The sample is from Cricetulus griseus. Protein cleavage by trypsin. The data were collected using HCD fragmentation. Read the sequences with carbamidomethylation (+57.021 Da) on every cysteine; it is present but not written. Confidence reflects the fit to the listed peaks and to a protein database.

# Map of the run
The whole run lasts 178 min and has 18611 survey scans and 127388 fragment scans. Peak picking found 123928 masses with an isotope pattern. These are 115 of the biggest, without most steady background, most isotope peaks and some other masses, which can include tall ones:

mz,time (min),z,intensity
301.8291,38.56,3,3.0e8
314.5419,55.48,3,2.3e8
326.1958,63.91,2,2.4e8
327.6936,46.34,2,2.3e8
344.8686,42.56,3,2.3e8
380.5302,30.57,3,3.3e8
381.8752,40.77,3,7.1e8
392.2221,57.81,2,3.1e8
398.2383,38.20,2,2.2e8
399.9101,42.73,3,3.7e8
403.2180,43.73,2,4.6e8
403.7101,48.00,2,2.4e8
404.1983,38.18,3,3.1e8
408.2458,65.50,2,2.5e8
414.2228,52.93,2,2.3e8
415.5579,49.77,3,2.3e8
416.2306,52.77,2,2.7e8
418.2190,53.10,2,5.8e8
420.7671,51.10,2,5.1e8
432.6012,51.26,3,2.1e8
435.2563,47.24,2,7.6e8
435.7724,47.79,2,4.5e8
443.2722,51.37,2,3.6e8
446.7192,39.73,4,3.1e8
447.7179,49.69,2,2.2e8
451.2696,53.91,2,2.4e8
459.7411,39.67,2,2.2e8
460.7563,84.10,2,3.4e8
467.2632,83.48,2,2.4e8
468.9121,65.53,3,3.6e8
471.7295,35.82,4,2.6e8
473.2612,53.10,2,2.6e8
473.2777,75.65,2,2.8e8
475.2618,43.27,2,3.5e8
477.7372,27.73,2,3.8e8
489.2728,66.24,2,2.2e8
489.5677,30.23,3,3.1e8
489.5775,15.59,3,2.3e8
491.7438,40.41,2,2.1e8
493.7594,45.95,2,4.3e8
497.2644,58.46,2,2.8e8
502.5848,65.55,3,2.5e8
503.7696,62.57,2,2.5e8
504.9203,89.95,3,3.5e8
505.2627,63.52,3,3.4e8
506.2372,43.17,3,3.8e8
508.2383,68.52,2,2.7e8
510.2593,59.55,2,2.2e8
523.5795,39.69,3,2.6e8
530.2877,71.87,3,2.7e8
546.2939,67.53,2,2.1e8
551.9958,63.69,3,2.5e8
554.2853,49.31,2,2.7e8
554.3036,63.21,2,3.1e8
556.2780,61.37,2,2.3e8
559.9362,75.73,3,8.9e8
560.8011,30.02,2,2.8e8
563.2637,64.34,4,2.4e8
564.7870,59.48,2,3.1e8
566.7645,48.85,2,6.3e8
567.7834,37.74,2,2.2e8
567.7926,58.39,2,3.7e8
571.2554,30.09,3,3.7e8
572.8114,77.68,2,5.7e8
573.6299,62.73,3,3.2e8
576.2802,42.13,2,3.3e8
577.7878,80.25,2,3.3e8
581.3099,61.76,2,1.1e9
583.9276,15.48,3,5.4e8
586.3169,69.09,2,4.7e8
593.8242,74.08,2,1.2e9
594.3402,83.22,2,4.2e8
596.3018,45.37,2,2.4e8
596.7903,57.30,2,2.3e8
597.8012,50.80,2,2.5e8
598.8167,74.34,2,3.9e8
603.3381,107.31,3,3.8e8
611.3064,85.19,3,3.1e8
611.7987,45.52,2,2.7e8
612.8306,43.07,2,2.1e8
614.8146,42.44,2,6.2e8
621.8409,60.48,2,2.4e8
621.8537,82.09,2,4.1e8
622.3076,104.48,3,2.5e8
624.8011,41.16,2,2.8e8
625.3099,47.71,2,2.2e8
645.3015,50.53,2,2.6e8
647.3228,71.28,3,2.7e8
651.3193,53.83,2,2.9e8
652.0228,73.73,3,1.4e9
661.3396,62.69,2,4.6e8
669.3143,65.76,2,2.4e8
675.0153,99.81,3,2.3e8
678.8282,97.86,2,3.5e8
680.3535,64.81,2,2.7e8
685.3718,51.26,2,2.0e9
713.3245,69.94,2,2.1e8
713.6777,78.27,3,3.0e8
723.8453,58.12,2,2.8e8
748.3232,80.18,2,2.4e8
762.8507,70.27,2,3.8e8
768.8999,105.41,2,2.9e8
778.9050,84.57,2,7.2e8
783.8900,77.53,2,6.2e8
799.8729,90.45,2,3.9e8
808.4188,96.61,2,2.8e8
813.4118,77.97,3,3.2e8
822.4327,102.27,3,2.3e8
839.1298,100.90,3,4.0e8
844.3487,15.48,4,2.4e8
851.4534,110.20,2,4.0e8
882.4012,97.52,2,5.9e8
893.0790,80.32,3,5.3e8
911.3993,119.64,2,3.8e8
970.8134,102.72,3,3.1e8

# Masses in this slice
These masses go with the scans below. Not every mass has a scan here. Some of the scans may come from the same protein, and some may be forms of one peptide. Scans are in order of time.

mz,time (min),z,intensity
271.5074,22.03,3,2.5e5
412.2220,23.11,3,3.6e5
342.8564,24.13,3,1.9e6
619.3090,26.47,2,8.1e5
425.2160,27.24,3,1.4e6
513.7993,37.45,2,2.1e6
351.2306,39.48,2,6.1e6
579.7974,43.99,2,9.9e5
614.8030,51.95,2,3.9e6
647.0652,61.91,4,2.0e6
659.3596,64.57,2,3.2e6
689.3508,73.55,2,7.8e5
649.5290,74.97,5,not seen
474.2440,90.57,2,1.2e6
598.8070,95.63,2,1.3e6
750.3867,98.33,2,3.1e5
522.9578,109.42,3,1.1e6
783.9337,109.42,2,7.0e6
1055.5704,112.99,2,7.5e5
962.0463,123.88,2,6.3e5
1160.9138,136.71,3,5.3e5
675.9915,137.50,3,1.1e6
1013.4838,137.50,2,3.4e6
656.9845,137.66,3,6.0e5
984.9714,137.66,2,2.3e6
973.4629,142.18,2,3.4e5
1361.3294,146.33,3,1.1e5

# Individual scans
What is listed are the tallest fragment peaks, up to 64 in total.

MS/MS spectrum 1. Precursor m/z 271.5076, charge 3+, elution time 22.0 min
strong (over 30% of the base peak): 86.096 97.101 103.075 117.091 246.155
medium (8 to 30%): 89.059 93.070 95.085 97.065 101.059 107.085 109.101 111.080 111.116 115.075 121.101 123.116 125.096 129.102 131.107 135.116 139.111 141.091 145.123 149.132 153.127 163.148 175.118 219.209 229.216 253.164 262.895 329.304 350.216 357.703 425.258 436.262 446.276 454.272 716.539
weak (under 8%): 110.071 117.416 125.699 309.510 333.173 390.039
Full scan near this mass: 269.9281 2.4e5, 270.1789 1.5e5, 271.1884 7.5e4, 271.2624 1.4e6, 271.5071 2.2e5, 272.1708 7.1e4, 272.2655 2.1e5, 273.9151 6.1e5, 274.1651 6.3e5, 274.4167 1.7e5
Peaks accounted for: 175.118 y1+; 246.155 y2+; 350.216 y6++; 454.272 b4+; 253.164 b2-NH3+; 436.262 b4-H2O+; 86.096 L/I immonium
Best match: IRPSIAR
ID confidence: firm, 98%

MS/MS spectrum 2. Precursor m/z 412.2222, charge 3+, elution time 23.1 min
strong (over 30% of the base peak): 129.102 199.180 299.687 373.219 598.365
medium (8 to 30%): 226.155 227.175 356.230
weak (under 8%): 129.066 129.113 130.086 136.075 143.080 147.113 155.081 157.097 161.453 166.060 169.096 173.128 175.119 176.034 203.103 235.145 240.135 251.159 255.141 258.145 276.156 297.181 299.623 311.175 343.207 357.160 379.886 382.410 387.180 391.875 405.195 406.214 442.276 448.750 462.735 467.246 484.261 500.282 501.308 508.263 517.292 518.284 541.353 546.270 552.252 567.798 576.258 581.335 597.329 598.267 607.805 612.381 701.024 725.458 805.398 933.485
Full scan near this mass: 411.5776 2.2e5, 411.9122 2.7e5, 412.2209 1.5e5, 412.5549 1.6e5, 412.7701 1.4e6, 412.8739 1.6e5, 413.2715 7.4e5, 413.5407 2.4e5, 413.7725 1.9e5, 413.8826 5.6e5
Peaks accounted for: 147.113 y1+; 276.156 y2+; 405.195 y3+; 518.284 y4+; 805.398 y7+; 933.485 y8+; 467.246 y8++; 203.103 b2+; 129.102 y1-H2O+; 130.086 y1-NH3+; 258.145 y2-H2O+; 387.180 y3-H2O+; 508.263 y9-NH3++; 406.214 prec-H2O+++
Best match: TTVKESAIEEK
ID confidence: good, 90%

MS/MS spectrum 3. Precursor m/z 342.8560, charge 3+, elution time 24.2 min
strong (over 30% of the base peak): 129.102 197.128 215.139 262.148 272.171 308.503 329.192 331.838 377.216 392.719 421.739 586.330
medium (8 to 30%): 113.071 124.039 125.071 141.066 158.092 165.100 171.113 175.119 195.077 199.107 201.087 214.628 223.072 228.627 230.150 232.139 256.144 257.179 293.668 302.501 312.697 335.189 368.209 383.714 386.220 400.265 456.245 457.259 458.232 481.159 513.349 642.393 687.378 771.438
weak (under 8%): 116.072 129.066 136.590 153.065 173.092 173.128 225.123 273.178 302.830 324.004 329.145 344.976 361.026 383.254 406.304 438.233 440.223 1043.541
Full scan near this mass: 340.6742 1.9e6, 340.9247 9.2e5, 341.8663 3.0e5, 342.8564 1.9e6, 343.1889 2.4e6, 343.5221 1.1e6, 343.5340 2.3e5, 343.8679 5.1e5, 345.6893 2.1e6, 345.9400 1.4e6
Peaks accounted for: 175.119 y1+; 232.139 y2+; 329.192 y3+; 165.100 y3++; 458.232 y4+; 586.330 y5+; 293.668 y5++; 687.378 y6+; 392.719 y7++; 262.148 y7+++; 158.092 y1-NH3+; 440.223 y4-H2O+; 335.189 y6-H2O++; 383.714 y7-H2O++; 225.123 b2-H2O+; 215.139 a2+; 456.245 internal PTKE
Best match: ELPTKEPGR
ID confidence: firm, 99%

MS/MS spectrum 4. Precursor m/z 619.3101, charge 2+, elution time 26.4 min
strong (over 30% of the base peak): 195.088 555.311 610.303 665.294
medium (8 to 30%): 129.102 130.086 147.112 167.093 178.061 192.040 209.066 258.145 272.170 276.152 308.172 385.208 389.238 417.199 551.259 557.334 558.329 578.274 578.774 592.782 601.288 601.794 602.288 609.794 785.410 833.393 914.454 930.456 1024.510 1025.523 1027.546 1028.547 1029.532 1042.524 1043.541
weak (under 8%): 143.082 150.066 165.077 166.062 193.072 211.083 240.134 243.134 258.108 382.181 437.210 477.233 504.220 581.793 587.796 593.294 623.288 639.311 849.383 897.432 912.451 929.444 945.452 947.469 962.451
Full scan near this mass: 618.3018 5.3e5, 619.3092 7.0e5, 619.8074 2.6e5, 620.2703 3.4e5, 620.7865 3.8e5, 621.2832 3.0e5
Peaks accounted for: 147.112 y1+; 276.152 y2+; 389.238 y3+; 930.456 y8+; 1043.541 y9+; 195.088 b2+; 308.172 b3+; 437.210 b4+; 551.259 b5+; 665.294 b6+; 849.383 b8+; 962.451 b9+; 129.102 y1-H2O+; 130.086 y1-NH3+; 258.145 y2-H2O+; 555.311 y5-H2O+; 912.451 y8-H2O+; 1025.523 y9-H2O+; 581.793 y10-H2O++; 945.452 b9-NH3+; 167.093 a2+; 610.303 prec-H2O++; 243.134 internal LE
Best match: GHLENNP[Oxidation]ALEK
ID confidence: fair, 70%

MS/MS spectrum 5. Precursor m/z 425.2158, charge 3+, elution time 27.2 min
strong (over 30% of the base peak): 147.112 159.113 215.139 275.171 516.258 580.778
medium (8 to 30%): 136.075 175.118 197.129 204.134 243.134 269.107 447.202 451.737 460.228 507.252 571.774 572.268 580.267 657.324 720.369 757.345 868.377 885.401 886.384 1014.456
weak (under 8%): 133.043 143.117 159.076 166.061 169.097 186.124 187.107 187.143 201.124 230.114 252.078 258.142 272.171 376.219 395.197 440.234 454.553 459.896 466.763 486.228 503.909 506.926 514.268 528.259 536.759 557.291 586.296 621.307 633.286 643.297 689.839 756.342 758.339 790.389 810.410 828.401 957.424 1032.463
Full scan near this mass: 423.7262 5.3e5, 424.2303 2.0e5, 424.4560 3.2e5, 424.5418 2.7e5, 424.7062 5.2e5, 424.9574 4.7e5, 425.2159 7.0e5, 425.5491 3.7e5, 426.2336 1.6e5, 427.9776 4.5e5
Peaks accounted for: 147.112 y1+; 204.134 y2+; 275.171 y3+; 633.286 y6+; 395.197 y7++; 451.737 y8++; 516.258 y9++; 580.778 y10++; 243.134 b2+; 186.124 y2-H2O+; 187.107 y2-NH3+; 258.142 y3-NH3+; 507.252 y9-H2O++; 571.774 y10-H2O++; 572.268 y10-NH3++; 215.139 a2+
Best match: LEELRDQDAGK
ID confidence: firm, 99%

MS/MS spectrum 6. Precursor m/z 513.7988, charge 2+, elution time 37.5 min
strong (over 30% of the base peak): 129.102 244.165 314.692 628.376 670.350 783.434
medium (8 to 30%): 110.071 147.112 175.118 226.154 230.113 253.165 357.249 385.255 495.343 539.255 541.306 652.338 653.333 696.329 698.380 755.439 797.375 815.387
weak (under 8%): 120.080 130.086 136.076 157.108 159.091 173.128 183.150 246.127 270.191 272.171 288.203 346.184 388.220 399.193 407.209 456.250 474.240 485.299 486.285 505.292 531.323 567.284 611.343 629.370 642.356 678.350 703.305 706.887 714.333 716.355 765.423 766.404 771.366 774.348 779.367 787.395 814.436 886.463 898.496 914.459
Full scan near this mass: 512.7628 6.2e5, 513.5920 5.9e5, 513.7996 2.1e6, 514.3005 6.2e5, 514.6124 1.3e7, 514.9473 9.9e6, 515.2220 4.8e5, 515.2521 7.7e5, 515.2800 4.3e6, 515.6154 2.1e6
Peaks accounted for: 147.112 y1+; 244.165 y2+; 357.249 y3+; 486.285 y4+; 270.191 b2+; 541.306 b5+; 670.350 b6+; 783.434 b7+; 129.102 y1-H2O+; 130.086 y1-NH3+; 226.154 y2-H2O+; 611.343 y6-NH3+; 253.165 b2-NH3+; 652.338 b6-H2O+; 765.423 b7-H2O+; 766.404 b7-NH3+; 642.356 a6+; 755.439 a7+; 505.292 prec-NH3++
Best match: RLEAAELPK
ID confidence: firm, 99%

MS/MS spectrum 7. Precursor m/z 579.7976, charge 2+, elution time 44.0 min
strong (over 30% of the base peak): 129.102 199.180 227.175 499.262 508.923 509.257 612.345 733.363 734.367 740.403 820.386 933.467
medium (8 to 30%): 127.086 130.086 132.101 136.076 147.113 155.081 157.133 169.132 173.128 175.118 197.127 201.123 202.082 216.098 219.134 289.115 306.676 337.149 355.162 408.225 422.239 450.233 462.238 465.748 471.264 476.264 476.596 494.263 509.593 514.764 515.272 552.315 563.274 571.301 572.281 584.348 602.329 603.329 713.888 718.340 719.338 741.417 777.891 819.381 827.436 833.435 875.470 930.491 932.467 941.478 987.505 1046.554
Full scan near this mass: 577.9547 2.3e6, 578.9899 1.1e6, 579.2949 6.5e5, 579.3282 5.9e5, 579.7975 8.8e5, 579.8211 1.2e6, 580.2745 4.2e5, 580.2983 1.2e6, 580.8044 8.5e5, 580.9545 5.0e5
Peaks accounted for: 175.118 y1+; 602.329 y5+; 733.363 y6+; 155.081 b2-H2O+; 408.225 b5-H2O+
Best match: ATGPVMEQAVR
ID confidence: good, 90%

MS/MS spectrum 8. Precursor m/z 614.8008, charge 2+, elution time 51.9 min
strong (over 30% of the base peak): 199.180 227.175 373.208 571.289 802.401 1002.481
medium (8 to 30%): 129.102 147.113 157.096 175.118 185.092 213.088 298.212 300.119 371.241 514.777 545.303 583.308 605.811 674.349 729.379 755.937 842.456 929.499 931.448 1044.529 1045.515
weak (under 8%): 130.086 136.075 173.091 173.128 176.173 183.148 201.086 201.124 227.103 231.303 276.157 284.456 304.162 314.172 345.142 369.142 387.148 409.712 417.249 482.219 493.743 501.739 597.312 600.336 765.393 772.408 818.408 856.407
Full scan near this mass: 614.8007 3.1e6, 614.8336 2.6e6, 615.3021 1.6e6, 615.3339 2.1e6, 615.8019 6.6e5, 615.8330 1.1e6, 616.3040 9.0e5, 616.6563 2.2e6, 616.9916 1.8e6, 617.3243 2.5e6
Peaks accounted for: 147.113 y1+; 276.157 y2+; 373.208 y3+; 600.336 y5+; 729.379 y6+; 842.456 y7+; 929.499 y8+; 1044.529 y9+; 571.289 y10++; 185.092 b2+; 300.119 b3+; 387.148 b4+; 856.407 b8+; 129.102 y1-H2O+; 130.086 y1-NH3+; 583.308 y5-NH3+; 369.142 b4-H2O+; 482.219 b5-H2O+; 157.096 a2+; 605.811 prec-H2O++
Best match: SPDSLENIPEK
ID confidence: firm, 99%

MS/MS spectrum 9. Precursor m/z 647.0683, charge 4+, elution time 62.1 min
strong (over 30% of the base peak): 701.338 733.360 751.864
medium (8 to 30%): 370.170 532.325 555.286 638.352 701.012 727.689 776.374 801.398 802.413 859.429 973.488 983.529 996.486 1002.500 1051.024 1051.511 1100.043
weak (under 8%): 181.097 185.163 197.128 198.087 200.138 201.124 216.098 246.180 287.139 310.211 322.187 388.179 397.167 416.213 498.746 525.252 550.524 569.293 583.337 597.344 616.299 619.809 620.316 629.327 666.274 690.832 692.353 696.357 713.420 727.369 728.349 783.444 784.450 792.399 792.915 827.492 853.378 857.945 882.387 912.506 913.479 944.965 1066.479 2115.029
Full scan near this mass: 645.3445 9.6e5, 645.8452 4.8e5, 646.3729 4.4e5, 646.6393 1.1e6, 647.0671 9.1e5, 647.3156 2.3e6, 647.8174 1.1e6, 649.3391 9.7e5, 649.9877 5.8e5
Peaks accounted for: 616.299 y5+; 859.429 y7+; 996.486 y8+; 498.746 y8++; 555.286 y9++; 619.809 y10++; 701.338 y11++; 751.864 y12++; 801.398 y13++; 857.945 y14++; 944.965 y16++; 1002.500 y17++; 1051.024 y18++; 701.012 y18+++; 733.360 y19+++; 287.139 b4+; 388.179 b5+; 792.399 y13-H2O++; 370.170 b5-H2O+; 853.378 b10-H2O+; 198.087 internal TGG-H2O; 201.124 internal SL; 216.098 internal TGG; 620.316 y10++ M+1
Best match: ATGGTPPDSSLVTYELHSRPEQDK
ID confidence: firm, 99%

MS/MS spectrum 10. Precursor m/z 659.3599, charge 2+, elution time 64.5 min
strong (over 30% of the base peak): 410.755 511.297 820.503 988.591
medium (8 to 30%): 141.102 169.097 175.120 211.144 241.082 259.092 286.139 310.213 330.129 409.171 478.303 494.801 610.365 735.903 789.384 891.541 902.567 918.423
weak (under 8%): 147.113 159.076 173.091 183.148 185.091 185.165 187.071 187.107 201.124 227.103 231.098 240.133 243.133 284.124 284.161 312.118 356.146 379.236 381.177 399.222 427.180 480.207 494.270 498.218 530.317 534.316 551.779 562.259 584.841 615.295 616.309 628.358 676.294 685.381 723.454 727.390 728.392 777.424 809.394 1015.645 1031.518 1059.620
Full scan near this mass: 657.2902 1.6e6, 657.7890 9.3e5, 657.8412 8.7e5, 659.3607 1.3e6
Peaks accounted for: 175.120 y1+; 511.297 y5+; 610.365 y6+; 723.454 y7+; 820.503 y8+; 410.755 y8++; 891.541 y9+; 988.591 y10+; 494.801 y10++; 1059.620 y11+; 530.317 y11++; 259.092 b2+; 330.129 b3+; 427.180 b4+; 498.218 b5+; 494.270 y5-NH3+; 241.082 b2-H2O+; 312.118 b3-H2O+; 409.171 b4-H2O+; 480.207 b5-H2O+; 231.098 a2+; 141.102 internal AP-CO; 169.097 internal AP; 183.148 internal PL-CO; 211.144 internal PL; 240.133 internal APA; 310.213 internal PLV; 379.236 internal PAPL; 478.303 internal PAPLV
Best match: EEAPAPLVPPAAR
ID confidence: firm, 99%

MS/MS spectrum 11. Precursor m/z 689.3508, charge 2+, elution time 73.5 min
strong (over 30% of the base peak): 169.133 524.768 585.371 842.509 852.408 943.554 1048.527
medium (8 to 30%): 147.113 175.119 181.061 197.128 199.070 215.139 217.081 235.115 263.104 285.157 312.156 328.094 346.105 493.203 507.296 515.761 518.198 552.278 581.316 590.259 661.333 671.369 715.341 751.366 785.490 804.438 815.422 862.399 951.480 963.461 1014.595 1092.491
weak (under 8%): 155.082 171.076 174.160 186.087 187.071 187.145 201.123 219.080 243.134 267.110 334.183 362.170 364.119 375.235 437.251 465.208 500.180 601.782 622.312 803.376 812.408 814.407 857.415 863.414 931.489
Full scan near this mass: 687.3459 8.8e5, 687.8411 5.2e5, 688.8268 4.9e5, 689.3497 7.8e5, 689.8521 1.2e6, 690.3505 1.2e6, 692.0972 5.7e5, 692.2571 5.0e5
Peaks accounted for: 147.113 y1+; 507.296 y4+; 622.312 y5+; 751.366 y6+; 852.408 y7+; 951.480 y8+; 1048.527 y9+; 524.768 y9++; 581.316 y10++; 217.081 b2+; 515.761 y9-H2O++; 199.070 b2-H2O+; 312.156 b3-H2O+
Best match: ESLPVTEDNFVK
ID confidence: good, 90%
Probable co-eluting peptide: ESM[Oxidation]ATGSIPITVR, charge 2, m/z 689.35; its peaks: 175.119 y1+; 364.119 b3+; 375.235 y3+; 585.371 y5+; 785.490 y7+; 842.509 y8+; 943.554 y9+; 1014.595 y10+

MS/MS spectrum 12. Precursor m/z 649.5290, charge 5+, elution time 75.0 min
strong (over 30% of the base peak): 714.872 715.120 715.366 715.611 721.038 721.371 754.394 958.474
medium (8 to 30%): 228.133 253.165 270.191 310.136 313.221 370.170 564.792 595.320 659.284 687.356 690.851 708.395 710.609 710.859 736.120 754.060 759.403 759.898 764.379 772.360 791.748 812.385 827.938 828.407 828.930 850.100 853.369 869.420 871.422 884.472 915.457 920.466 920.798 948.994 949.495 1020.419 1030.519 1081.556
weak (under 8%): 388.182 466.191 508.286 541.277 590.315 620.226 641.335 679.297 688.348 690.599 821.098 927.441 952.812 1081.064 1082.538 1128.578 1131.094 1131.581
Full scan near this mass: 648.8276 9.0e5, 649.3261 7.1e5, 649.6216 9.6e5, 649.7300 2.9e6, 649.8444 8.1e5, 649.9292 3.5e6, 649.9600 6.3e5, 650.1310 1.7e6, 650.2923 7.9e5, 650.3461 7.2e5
Relative to scan 9, this peptide measures about 658.36 Da heavier. Shared peaks include that scan's b5+. Shifted by that mass, divided by the ion's charge: scan 9's y8++ to 827.938 (y14++ here), y9++ to 884.472 (y15++ here), y10++ to 948.994 (y16++ here), y11++ to 1030.519 (y17++ here), y12++ to 1081.064 (y18++ here).
Peaks accounted for: 759.403 y13++; 827.938 y14++; 884.472 y15++; 948.994 y16++; 1030.519 y17++; 687.356 y17+++; 1081.064 y18++; 721.038 y18+++; 754.060 y19+++; 791.748 y20+++; 920.466 y24+++; 952.812 y25+++; 388.182 b5+; 370.170 b5-H2O+; 679.297 b8-H2O+; 853.369 b10-H2O+; 721.371 y18+++ M+1; 754.394 y19+++ M+1; 759.898 y13++ M+1; 920.798 y24+++ M+1; 949.495 y16++ M+1
Best match: ATGGTPPDSSLVTYELHSRPEQDKFLQAAK
ID confidence: good, 90%

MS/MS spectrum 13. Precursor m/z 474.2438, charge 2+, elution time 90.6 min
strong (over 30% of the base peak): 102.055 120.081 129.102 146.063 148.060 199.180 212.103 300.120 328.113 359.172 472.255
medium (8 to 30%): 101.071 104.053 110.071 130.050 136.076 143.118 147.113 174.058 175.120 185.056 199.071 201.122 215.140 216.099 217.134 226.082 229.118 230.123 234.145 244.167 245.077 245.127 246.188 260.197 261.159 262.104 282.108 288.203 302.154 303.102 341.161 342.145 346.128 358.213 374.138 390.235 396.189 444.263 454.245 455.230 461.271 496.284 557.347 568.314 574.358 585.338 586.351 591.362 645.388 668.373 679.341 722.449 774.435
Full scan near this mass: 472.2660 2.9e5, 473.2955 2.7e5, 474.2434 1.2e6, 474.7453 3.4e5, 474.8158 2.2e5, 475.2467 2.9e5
Peaks accounted for: 147.113 y1+; 234.145 y2+; 390.235 y4+; 461.271 y5+; 574.358 y6+; 645.388 y7+; 774.435 y8+; 174.058 b1+; 303.102 b2+; 374.138 b3+; 129.102 y1-H2O+; 146.063 a1+; 102.055 E immonium; 104.053 M immonium
Best match: [Acetyl]-MEALAGVSK
ID confidence: firm, 99%

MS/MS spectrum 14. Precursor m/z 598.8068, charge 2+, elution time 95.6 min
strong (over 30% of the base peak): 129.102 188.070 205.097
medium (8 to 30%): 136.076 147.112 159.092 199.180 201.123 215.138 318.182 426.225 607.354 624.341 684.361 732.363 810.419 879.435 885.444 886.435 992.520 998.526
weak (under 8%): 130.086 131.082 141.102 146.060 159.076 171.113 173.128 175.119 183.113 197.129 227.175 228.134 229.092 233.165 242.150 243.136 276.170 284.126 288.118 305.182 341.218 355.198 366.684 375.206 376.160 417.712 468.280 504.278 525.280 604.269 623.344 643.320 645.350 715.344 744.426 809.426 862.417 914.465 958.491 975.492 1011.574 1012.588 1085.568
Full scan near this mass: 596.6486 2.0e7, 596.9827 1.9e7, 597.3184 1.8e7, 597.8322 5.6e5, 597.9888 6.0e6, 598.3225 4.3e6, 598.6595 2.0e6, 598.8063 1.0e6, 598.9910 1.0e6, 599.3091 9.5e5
Peaks accounted for: 205.097 y1+; 318.182 y2+; 525.280 y8++; 276.170 b2+; 504.278 b4+; 732.363 b6+; 366.684 b6++; 879.435 b7+; 992.520 b8+; 715.344 b6-NH3+; 862.417 b7-NH3+; 975.492 b8-NH3+; 376.160 internal NNF; 159.092 W immonium
Best match: FKEVNNFLW
ID confidence: firm, 99%

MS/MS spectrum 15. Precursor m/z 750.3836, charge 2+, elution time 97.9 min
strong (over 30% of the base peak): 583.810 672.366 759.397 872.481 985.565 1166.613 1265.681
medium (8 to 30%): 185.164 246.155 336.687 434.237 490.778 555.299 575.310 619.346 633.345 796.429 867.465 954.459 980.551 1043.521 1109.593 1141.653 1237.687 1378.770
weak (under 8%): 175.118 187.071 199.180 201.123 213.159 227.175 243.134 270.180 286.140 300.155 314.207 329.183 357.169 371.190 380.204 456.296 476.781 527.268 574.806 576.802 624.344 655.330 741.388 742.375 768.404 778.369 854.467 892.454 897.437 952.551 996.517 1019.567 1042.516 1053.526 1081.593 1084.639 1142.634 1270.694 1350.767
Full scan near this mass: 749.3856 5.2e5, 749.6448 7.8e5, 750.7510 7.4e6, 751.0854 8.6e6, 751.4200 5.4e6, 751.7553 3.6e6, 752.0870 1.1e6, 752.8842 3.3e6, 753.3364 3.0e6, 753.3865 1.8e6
Peaks accounted for: no ion series assigned
Best match: none found

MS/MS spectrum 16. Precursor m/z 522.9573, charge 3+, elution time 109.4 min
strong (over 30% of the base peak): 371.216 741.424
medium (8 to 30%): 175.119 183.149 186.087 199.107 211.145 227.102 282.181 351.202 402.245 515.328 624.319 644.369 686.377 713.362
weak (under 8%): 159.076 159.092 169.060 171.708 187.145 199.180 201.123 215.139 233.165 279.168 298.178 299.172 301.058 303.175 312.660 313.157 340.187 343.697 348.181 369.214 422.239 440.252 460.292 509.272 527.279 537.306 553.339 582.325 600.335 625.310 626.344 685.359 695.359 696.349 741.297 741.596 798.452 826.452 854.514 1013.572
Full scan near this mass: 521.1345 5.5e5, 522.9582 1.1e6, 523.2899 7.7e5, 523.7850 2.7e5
Peaks accounted for: 175.119 y1+; 303.175 y2+; 402.245 y3+; 515.328 y4+; 644.369 y5+; 741.424 y6+; 371.216 y6++; 854.514 y7+; 713.362 b7+; 826.452 b8+; 624.319 b6-H2O+; 695.359 b7-H2O+; 798.452 a8+; 159.076 internal AS; 183.149 internal PI-CO; 199.107 internal PE-CO; 211.145 internal PI; 227.102 internal PE; 282.181 internal PIA; 298.178 internal SPI; 340.187 internal LPE; 369.214 internal SPIA; 440.252 internal PIASA; 159.092 W immonium
Best match: WSPIASALPELVQR
ID confidence: firm, 99%

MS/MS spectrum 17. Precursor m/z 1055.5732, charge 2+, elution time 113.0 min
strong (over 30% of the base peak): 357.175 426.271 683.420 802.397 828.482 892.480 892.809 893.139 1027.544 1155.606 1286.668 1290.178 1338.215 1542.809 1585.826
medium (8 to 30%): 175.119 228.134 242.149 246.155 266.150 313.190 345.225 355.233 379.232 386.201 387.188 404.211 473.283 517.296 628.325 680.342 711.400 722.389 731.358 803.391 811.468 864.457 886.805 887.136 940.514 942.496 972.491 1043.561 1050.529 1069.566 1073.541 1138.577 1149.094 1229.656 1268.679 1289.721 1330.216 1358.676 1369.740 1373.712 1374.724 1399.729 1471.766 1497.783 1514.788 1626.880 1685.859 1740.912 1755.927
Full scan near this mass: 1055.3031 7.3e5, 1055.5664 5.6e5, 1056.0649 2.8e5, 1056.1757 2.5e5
Peaks accounted for: 404.211 y3+; 517.296 y4+; 828.482 y7+; 1043.561 y9+; 1229.656 y10+; 1286.668 y11+; 1514.788 y13+; 1585.826 y14+; 1755.927 y16+; 942.496 y17++; 355.233 b3+; 426.271 b4+; 711.400 b7+; 386.201 y3-H2O+; 387.188 y3-NH3+; 811.468 y7-NH3+; 1268.679 y11-H2O+; 1497.783 y13-NH3+; 242.149 internal AVA
Best match: LLQAVADLGWSQPTLIQEK
ID confidence: firm, 99%
Probable co-eluting peptide: INELTGIKESDTGLAPPALWDLAADKQTLQSEQPLQVAR, charge 4, m/z 1055.06; its peaks: 175.119 y1+; 228.134 b2+; 246.155 y2+; 345.225 y3+; 357.175 b3+; 473.283 y4+; 683.420 y6+; 940.514 y8+; 1155.606 y10+; 1358.676 b13+; 1369.740 y12+; 1471.766 b14+; 1542.809 b15+; 1740.912 y15+

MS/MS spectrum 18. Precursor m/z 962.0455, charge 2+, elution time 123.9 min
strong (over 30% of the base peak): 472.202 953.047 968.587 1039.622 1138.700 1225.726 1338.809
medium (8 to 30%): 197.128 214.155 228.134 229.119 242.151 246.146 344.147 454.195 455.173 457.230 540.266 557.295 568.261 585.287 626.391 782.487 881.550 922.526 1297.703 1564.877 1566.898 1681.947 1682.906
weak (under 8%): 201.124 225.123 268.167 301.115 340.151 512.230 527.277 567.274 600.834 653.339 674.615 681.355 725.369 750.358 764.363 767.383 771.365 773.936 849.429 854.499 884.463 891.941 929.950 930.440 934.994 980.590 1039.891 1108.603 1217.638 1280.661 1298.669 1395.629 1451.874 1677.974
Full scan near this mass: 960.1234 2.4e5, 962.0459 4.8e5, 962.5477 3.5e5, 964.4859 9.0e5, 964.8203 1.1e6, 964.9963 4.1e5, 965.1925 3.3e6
Peaks accounted for: no ion series assigned
Best match: unassigned

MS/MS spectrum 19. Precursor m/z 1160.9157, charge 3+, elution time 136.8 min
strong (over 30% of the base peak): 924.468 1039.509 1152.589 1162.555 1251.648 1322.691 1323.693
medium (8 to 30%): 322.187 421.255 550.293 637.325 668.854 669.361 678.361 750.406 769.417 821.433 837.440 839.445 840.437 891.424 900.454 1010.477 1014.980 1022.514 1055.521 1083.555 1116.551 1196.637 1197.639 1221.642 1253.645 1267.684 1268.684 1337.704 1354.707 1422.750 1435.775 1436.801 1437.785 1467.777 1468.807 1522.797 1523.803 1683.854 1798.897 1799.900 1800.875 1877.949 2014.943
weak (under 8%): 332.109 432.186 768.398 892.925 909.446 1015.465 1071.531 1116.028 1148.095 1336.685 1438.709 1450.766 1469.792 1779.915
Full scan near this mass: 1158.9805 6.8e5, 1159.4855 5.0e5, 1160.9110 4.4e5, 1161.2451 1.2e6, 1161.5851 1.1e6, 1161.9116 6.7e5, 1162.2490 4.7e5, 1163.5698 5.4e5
Peaks accounted for: 322.187 y2+; 421.255 y3+; 550.293 y4+; 637.325 y5+; 750.406 y6+; 837.440 y7+; 924.468 y8+; 1039.509 y9+; 1152.589 y10+; 1251.648 y11+; 1322.691 y12+; 1435.775 y13+; 1522.797 y14+; 768.398 b7+; 839.445 b8+; 1083.555 b10+; 1196.637 b11+; 1267.684 b12+; 1354.707 b13+; 1467.777 b14+; 1683.854 b16+; 1798.897 b17+; 1221.642 b23++; 1055.521 y19-NH3++; 821.433 b8-H2O+; 1336.685 b13-H2O+; 668.854 b13-H2O++; 332.109 internal SED; 432.186 internal CSIA; 669.361 b13-H2O++ M+1; 1197.639 b11+ M+1; 1268.684 b12+ M+1; 1323.693 y12+ M+1; 1523.803 y14+ M+1; 1799.900 b17+ M+1
Best match: LVFSPHSAPFLASLSEDCSIAVLDSSLSEVFR
ID confidence: firm, 99%

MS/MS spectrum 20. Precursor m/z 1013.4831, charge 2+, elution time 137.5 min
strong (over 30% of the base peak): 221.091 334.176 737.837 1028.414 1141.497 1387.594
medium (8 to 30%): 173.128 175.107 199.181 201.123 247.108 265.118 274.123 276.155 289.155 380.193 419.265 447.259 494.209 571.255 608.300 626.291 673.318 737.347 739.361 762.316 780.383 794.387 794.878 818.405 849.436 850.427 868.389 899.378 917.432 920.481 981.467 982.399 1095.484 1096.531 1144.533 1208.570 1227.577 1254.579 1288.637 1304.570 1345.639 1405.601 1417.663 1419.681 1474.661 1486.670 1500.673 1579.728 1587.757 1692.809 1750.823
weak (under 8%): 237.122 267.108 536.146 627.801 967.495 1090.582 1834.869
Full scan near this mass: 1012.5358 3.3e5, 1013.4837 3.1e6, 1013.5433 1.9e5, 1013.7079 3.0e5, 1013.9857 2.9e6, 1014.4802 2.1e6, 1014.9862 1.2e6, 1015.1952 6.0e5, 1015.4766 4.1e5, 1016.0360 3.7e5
Peaks accounted for: 175.107 y2+; 276.155 y3+; 818.405 y7+; 1288.637 y11+; 1419.681 y12+; 1579.728 y13+; 1692.809 y14+; 221.091 b2+; 334.176 b3+; 447.259 b4+; 982.399 b8+; 1095.484 b9+; 1208.570 b10+; 1345.639 b11+; 673.318 b11++; 1474.661 b12+; 737.837 b12++; 1587.757 b13+; 794.387 b13++; 1750.823 b14+; 917.432 b15-H2O++; 419.265 a4+; 173.128 internal TV-CO; 201.123 internal TV; 237.122 internal YT-CO; 247.108 internal YT-H2O; 265.118 internal YT; 267.108 internal HE; 274.123 internal IC; 380.193 internal IHE; 536.146 internal CMED
Best match: YGIICMEDLIHEIYTVG
ID confidence: firm, 99%

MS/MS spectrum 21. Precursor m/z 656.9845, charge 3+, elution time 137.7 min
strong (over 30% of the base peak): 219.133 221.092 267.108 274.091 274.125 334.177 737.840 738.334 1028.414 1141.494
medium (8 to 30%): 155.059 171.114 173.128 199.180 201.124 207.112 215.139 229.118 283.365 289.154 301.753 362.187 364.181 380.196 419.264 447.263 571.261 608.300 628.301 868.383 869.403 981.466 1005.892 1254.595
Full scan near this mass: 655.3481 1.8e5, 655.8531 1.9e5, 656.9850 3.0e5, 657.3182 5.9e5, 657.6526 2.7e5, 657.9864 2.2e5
Relative to scan 20, the neutral mass is about 57.02 Da lighter. Shared peaks include that scan's b2+, b3+, b4+ and b12++. Moved by the same mass: that scan's y3+ to 219.133 (y2+ here).
Peaks accounted for: 219.133 y2+; 221.092 b2+; 334.177 b3+; 447.263 b4+; 738.334 b6+; 737.840 b12++; 201.124 y2-H2O+; 419.264 a4+; 171.114 internal GI; 229.118 internal DL; 267.108 internal HE; 274.125 internal IC; 380.196 internal IHE
Best match: YGIICMEDLIHEIYTV
ID confidence: good, 90%

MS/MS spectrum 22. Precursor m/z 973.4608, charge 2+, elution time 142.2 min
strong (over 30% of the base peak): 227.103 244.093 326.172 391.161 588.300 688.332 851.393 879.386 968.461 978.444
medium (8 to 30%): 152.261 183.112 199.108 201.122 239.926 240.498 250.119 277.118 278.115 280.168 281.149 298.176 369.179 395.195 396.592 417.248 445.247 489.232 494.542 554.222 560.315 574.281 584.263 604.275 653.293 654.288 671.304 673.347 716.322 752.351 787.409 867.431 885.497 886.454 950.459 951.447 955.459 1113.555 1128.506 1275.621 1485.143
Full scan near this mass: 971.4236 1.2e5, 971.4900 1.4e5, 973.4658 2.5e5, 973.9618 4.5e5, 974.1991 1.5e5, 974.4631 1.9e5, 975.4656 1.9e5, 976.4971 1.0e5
Peaks accounted for: 281.149 y2+; 395.195 y3+; 671.304 y5+; 968.461 y8+; 244.093 b2+; 391.161 b3+; 716.322 b6+; 879.386 b7+; 978.444 b8+; 1275.621 b11+; 653.293 y5-H2O+; 752.351 y6-H2O+; 950.459 y8-H2O+; 951.447 y8-NH3+; 688.332 a6+; 851.393 a7+; 183.112 internal TV-H2O; 199.108 internal PT; 201.122 internal TV; 227.103 internal PE; 250.119 internal NY-CO; 277.118 internal FE; 278.115 internal NY; 298.176 internal VPT; 326.172 internal PEV; 445.247 internal PTVF; 489.232 internal PEVY; 554.222 internal FENY; 588.300 internal PEVYV
Best match: DQFPEVYVPTVFENYV
ID confidence: firm, 99%

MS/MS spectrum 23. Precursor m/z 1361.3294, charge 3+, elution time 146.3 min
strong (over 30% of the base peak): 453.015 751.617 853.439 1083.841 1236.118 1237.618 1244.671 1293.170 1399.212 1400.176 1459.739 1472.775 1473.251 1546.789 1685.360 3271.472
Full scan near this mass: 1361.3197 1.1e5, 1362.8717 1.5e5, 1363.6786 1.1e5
Peaks accounted for: no ion series assigned
Best match: no peptide assigned

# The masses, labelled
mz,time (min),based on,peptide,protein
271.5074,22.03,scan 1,IRPSIAR,Cryzl1
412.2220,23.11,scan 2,TTVKESAIEEK,Dctn2
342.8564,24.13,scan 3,ELPTKEPGR,Ataxin 2-like (A0A8C2MF05)
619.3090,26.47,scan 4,GHLENNP[Oxidation]ALEK (uncertain),"Rplp0, if the peptide is right"
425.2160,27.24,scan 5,LEELRDQDAGK,Surf6
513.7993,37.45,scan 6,RLEAAELPK,Surf6
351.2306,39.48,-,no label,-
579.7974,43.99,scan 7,ATGPVMEQAVR,Ddx56
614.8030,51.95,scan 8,SPDSLENIPEK,Transforming protein RhoA-like protein (A0A061I739)
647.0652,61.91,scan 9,ATGGTPPDSSLVTYELHSRPEQDK,Dctn2
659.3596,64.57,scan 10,EEAPAPLVPPAAR,Wdr77
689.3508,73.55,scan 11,ESLPVTEDNFVK,Cryzl1
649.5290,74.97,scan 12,ATGGTPPDSSLVTYELHSRPEQDKFLQAAK,Dctn2
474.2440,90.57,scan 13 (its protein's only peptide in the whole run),[Acetyl]-MEALAGVSK,Mthfsd (rests on one peptide)
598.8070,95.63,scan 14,FKEVNNFLW,Rpl7
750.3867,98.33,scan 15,no label,-
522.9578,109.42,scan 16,WSPIASALPELVQR,Dctn2
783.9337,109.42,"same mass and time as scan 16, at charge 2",WSPIASALPELVQR,Dctn2
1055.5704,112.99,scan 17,LLQAVADLGWSQPTLIQEK,Ddx56
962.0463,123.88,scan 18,no label,-
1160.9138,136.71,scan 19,LVFSPHSAPFLASLSEDCSIAVLDSSLSEVFR,Wdr77
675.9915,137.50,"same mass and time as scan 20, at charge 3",YGIICMEDLIHEIYTVG,Rpl7
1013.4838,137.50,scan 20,YGIICMEDLIHEIYTVG,Rpl7
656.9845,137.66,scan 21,YGIICMEDLIHEIYTV,Rpl7
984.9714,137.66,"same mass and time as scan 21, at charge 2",YGIICMEDLIHEIYTV,Rpl7
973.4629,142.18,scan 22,DQFPEVYVPTVFENYV,Transforming protein RhoA-like protein (A0A061I739)
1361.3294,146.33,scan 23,no label,-

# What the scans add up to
- Scans 1 and 11: 2 peptides of Crystallin zeta like 1 (Cryzl1, A0A8C2QC54). These scans cover residues 23-34 and 188-194 of its 348 residues.
- Scans 2, 9, 12 and 16: 4 peptides of Dynactin subunit 2 (Dctn2, A0A9J7F1K3). These scans cover residues 124-134, 197-226 and 322-335 of its 404 residues.
- Scans 5 and 6: 2 peptides of Surfeit locus protein 6 (Surf6, A0A9J7GA44). These scans cover residues 37-45 and 242-252 of its 353 residues.
- Scans 7 and 17: 2 peptides of Probable ATP-dependent RNA helicase DDX56 (Ddx56, G3HMB1). These scans cover residues 18-36 and 74-84 of its 545 residues.
- Scans 8 and 22: 2 peptides of Transforming protein RhoA-like protein (H671_4g12612, A0A061I739). These scans cover residues 53-68 and 113-123 of its 218 residues.
- Scans 10 and 19: 2 peptides of Methylosome protein WDR77 (Wdr77, A0A9J7JBS8). These scans cover residues 3-15 and 261-292 of its 342 residues.
- Scans 14, 20 and 21: 3 peptides of Large ribosomal subunit protein uL30 (Rpl7, A0A8C2QMC9). These scans cover residues 182-198 and 201-209 of its 248 residues.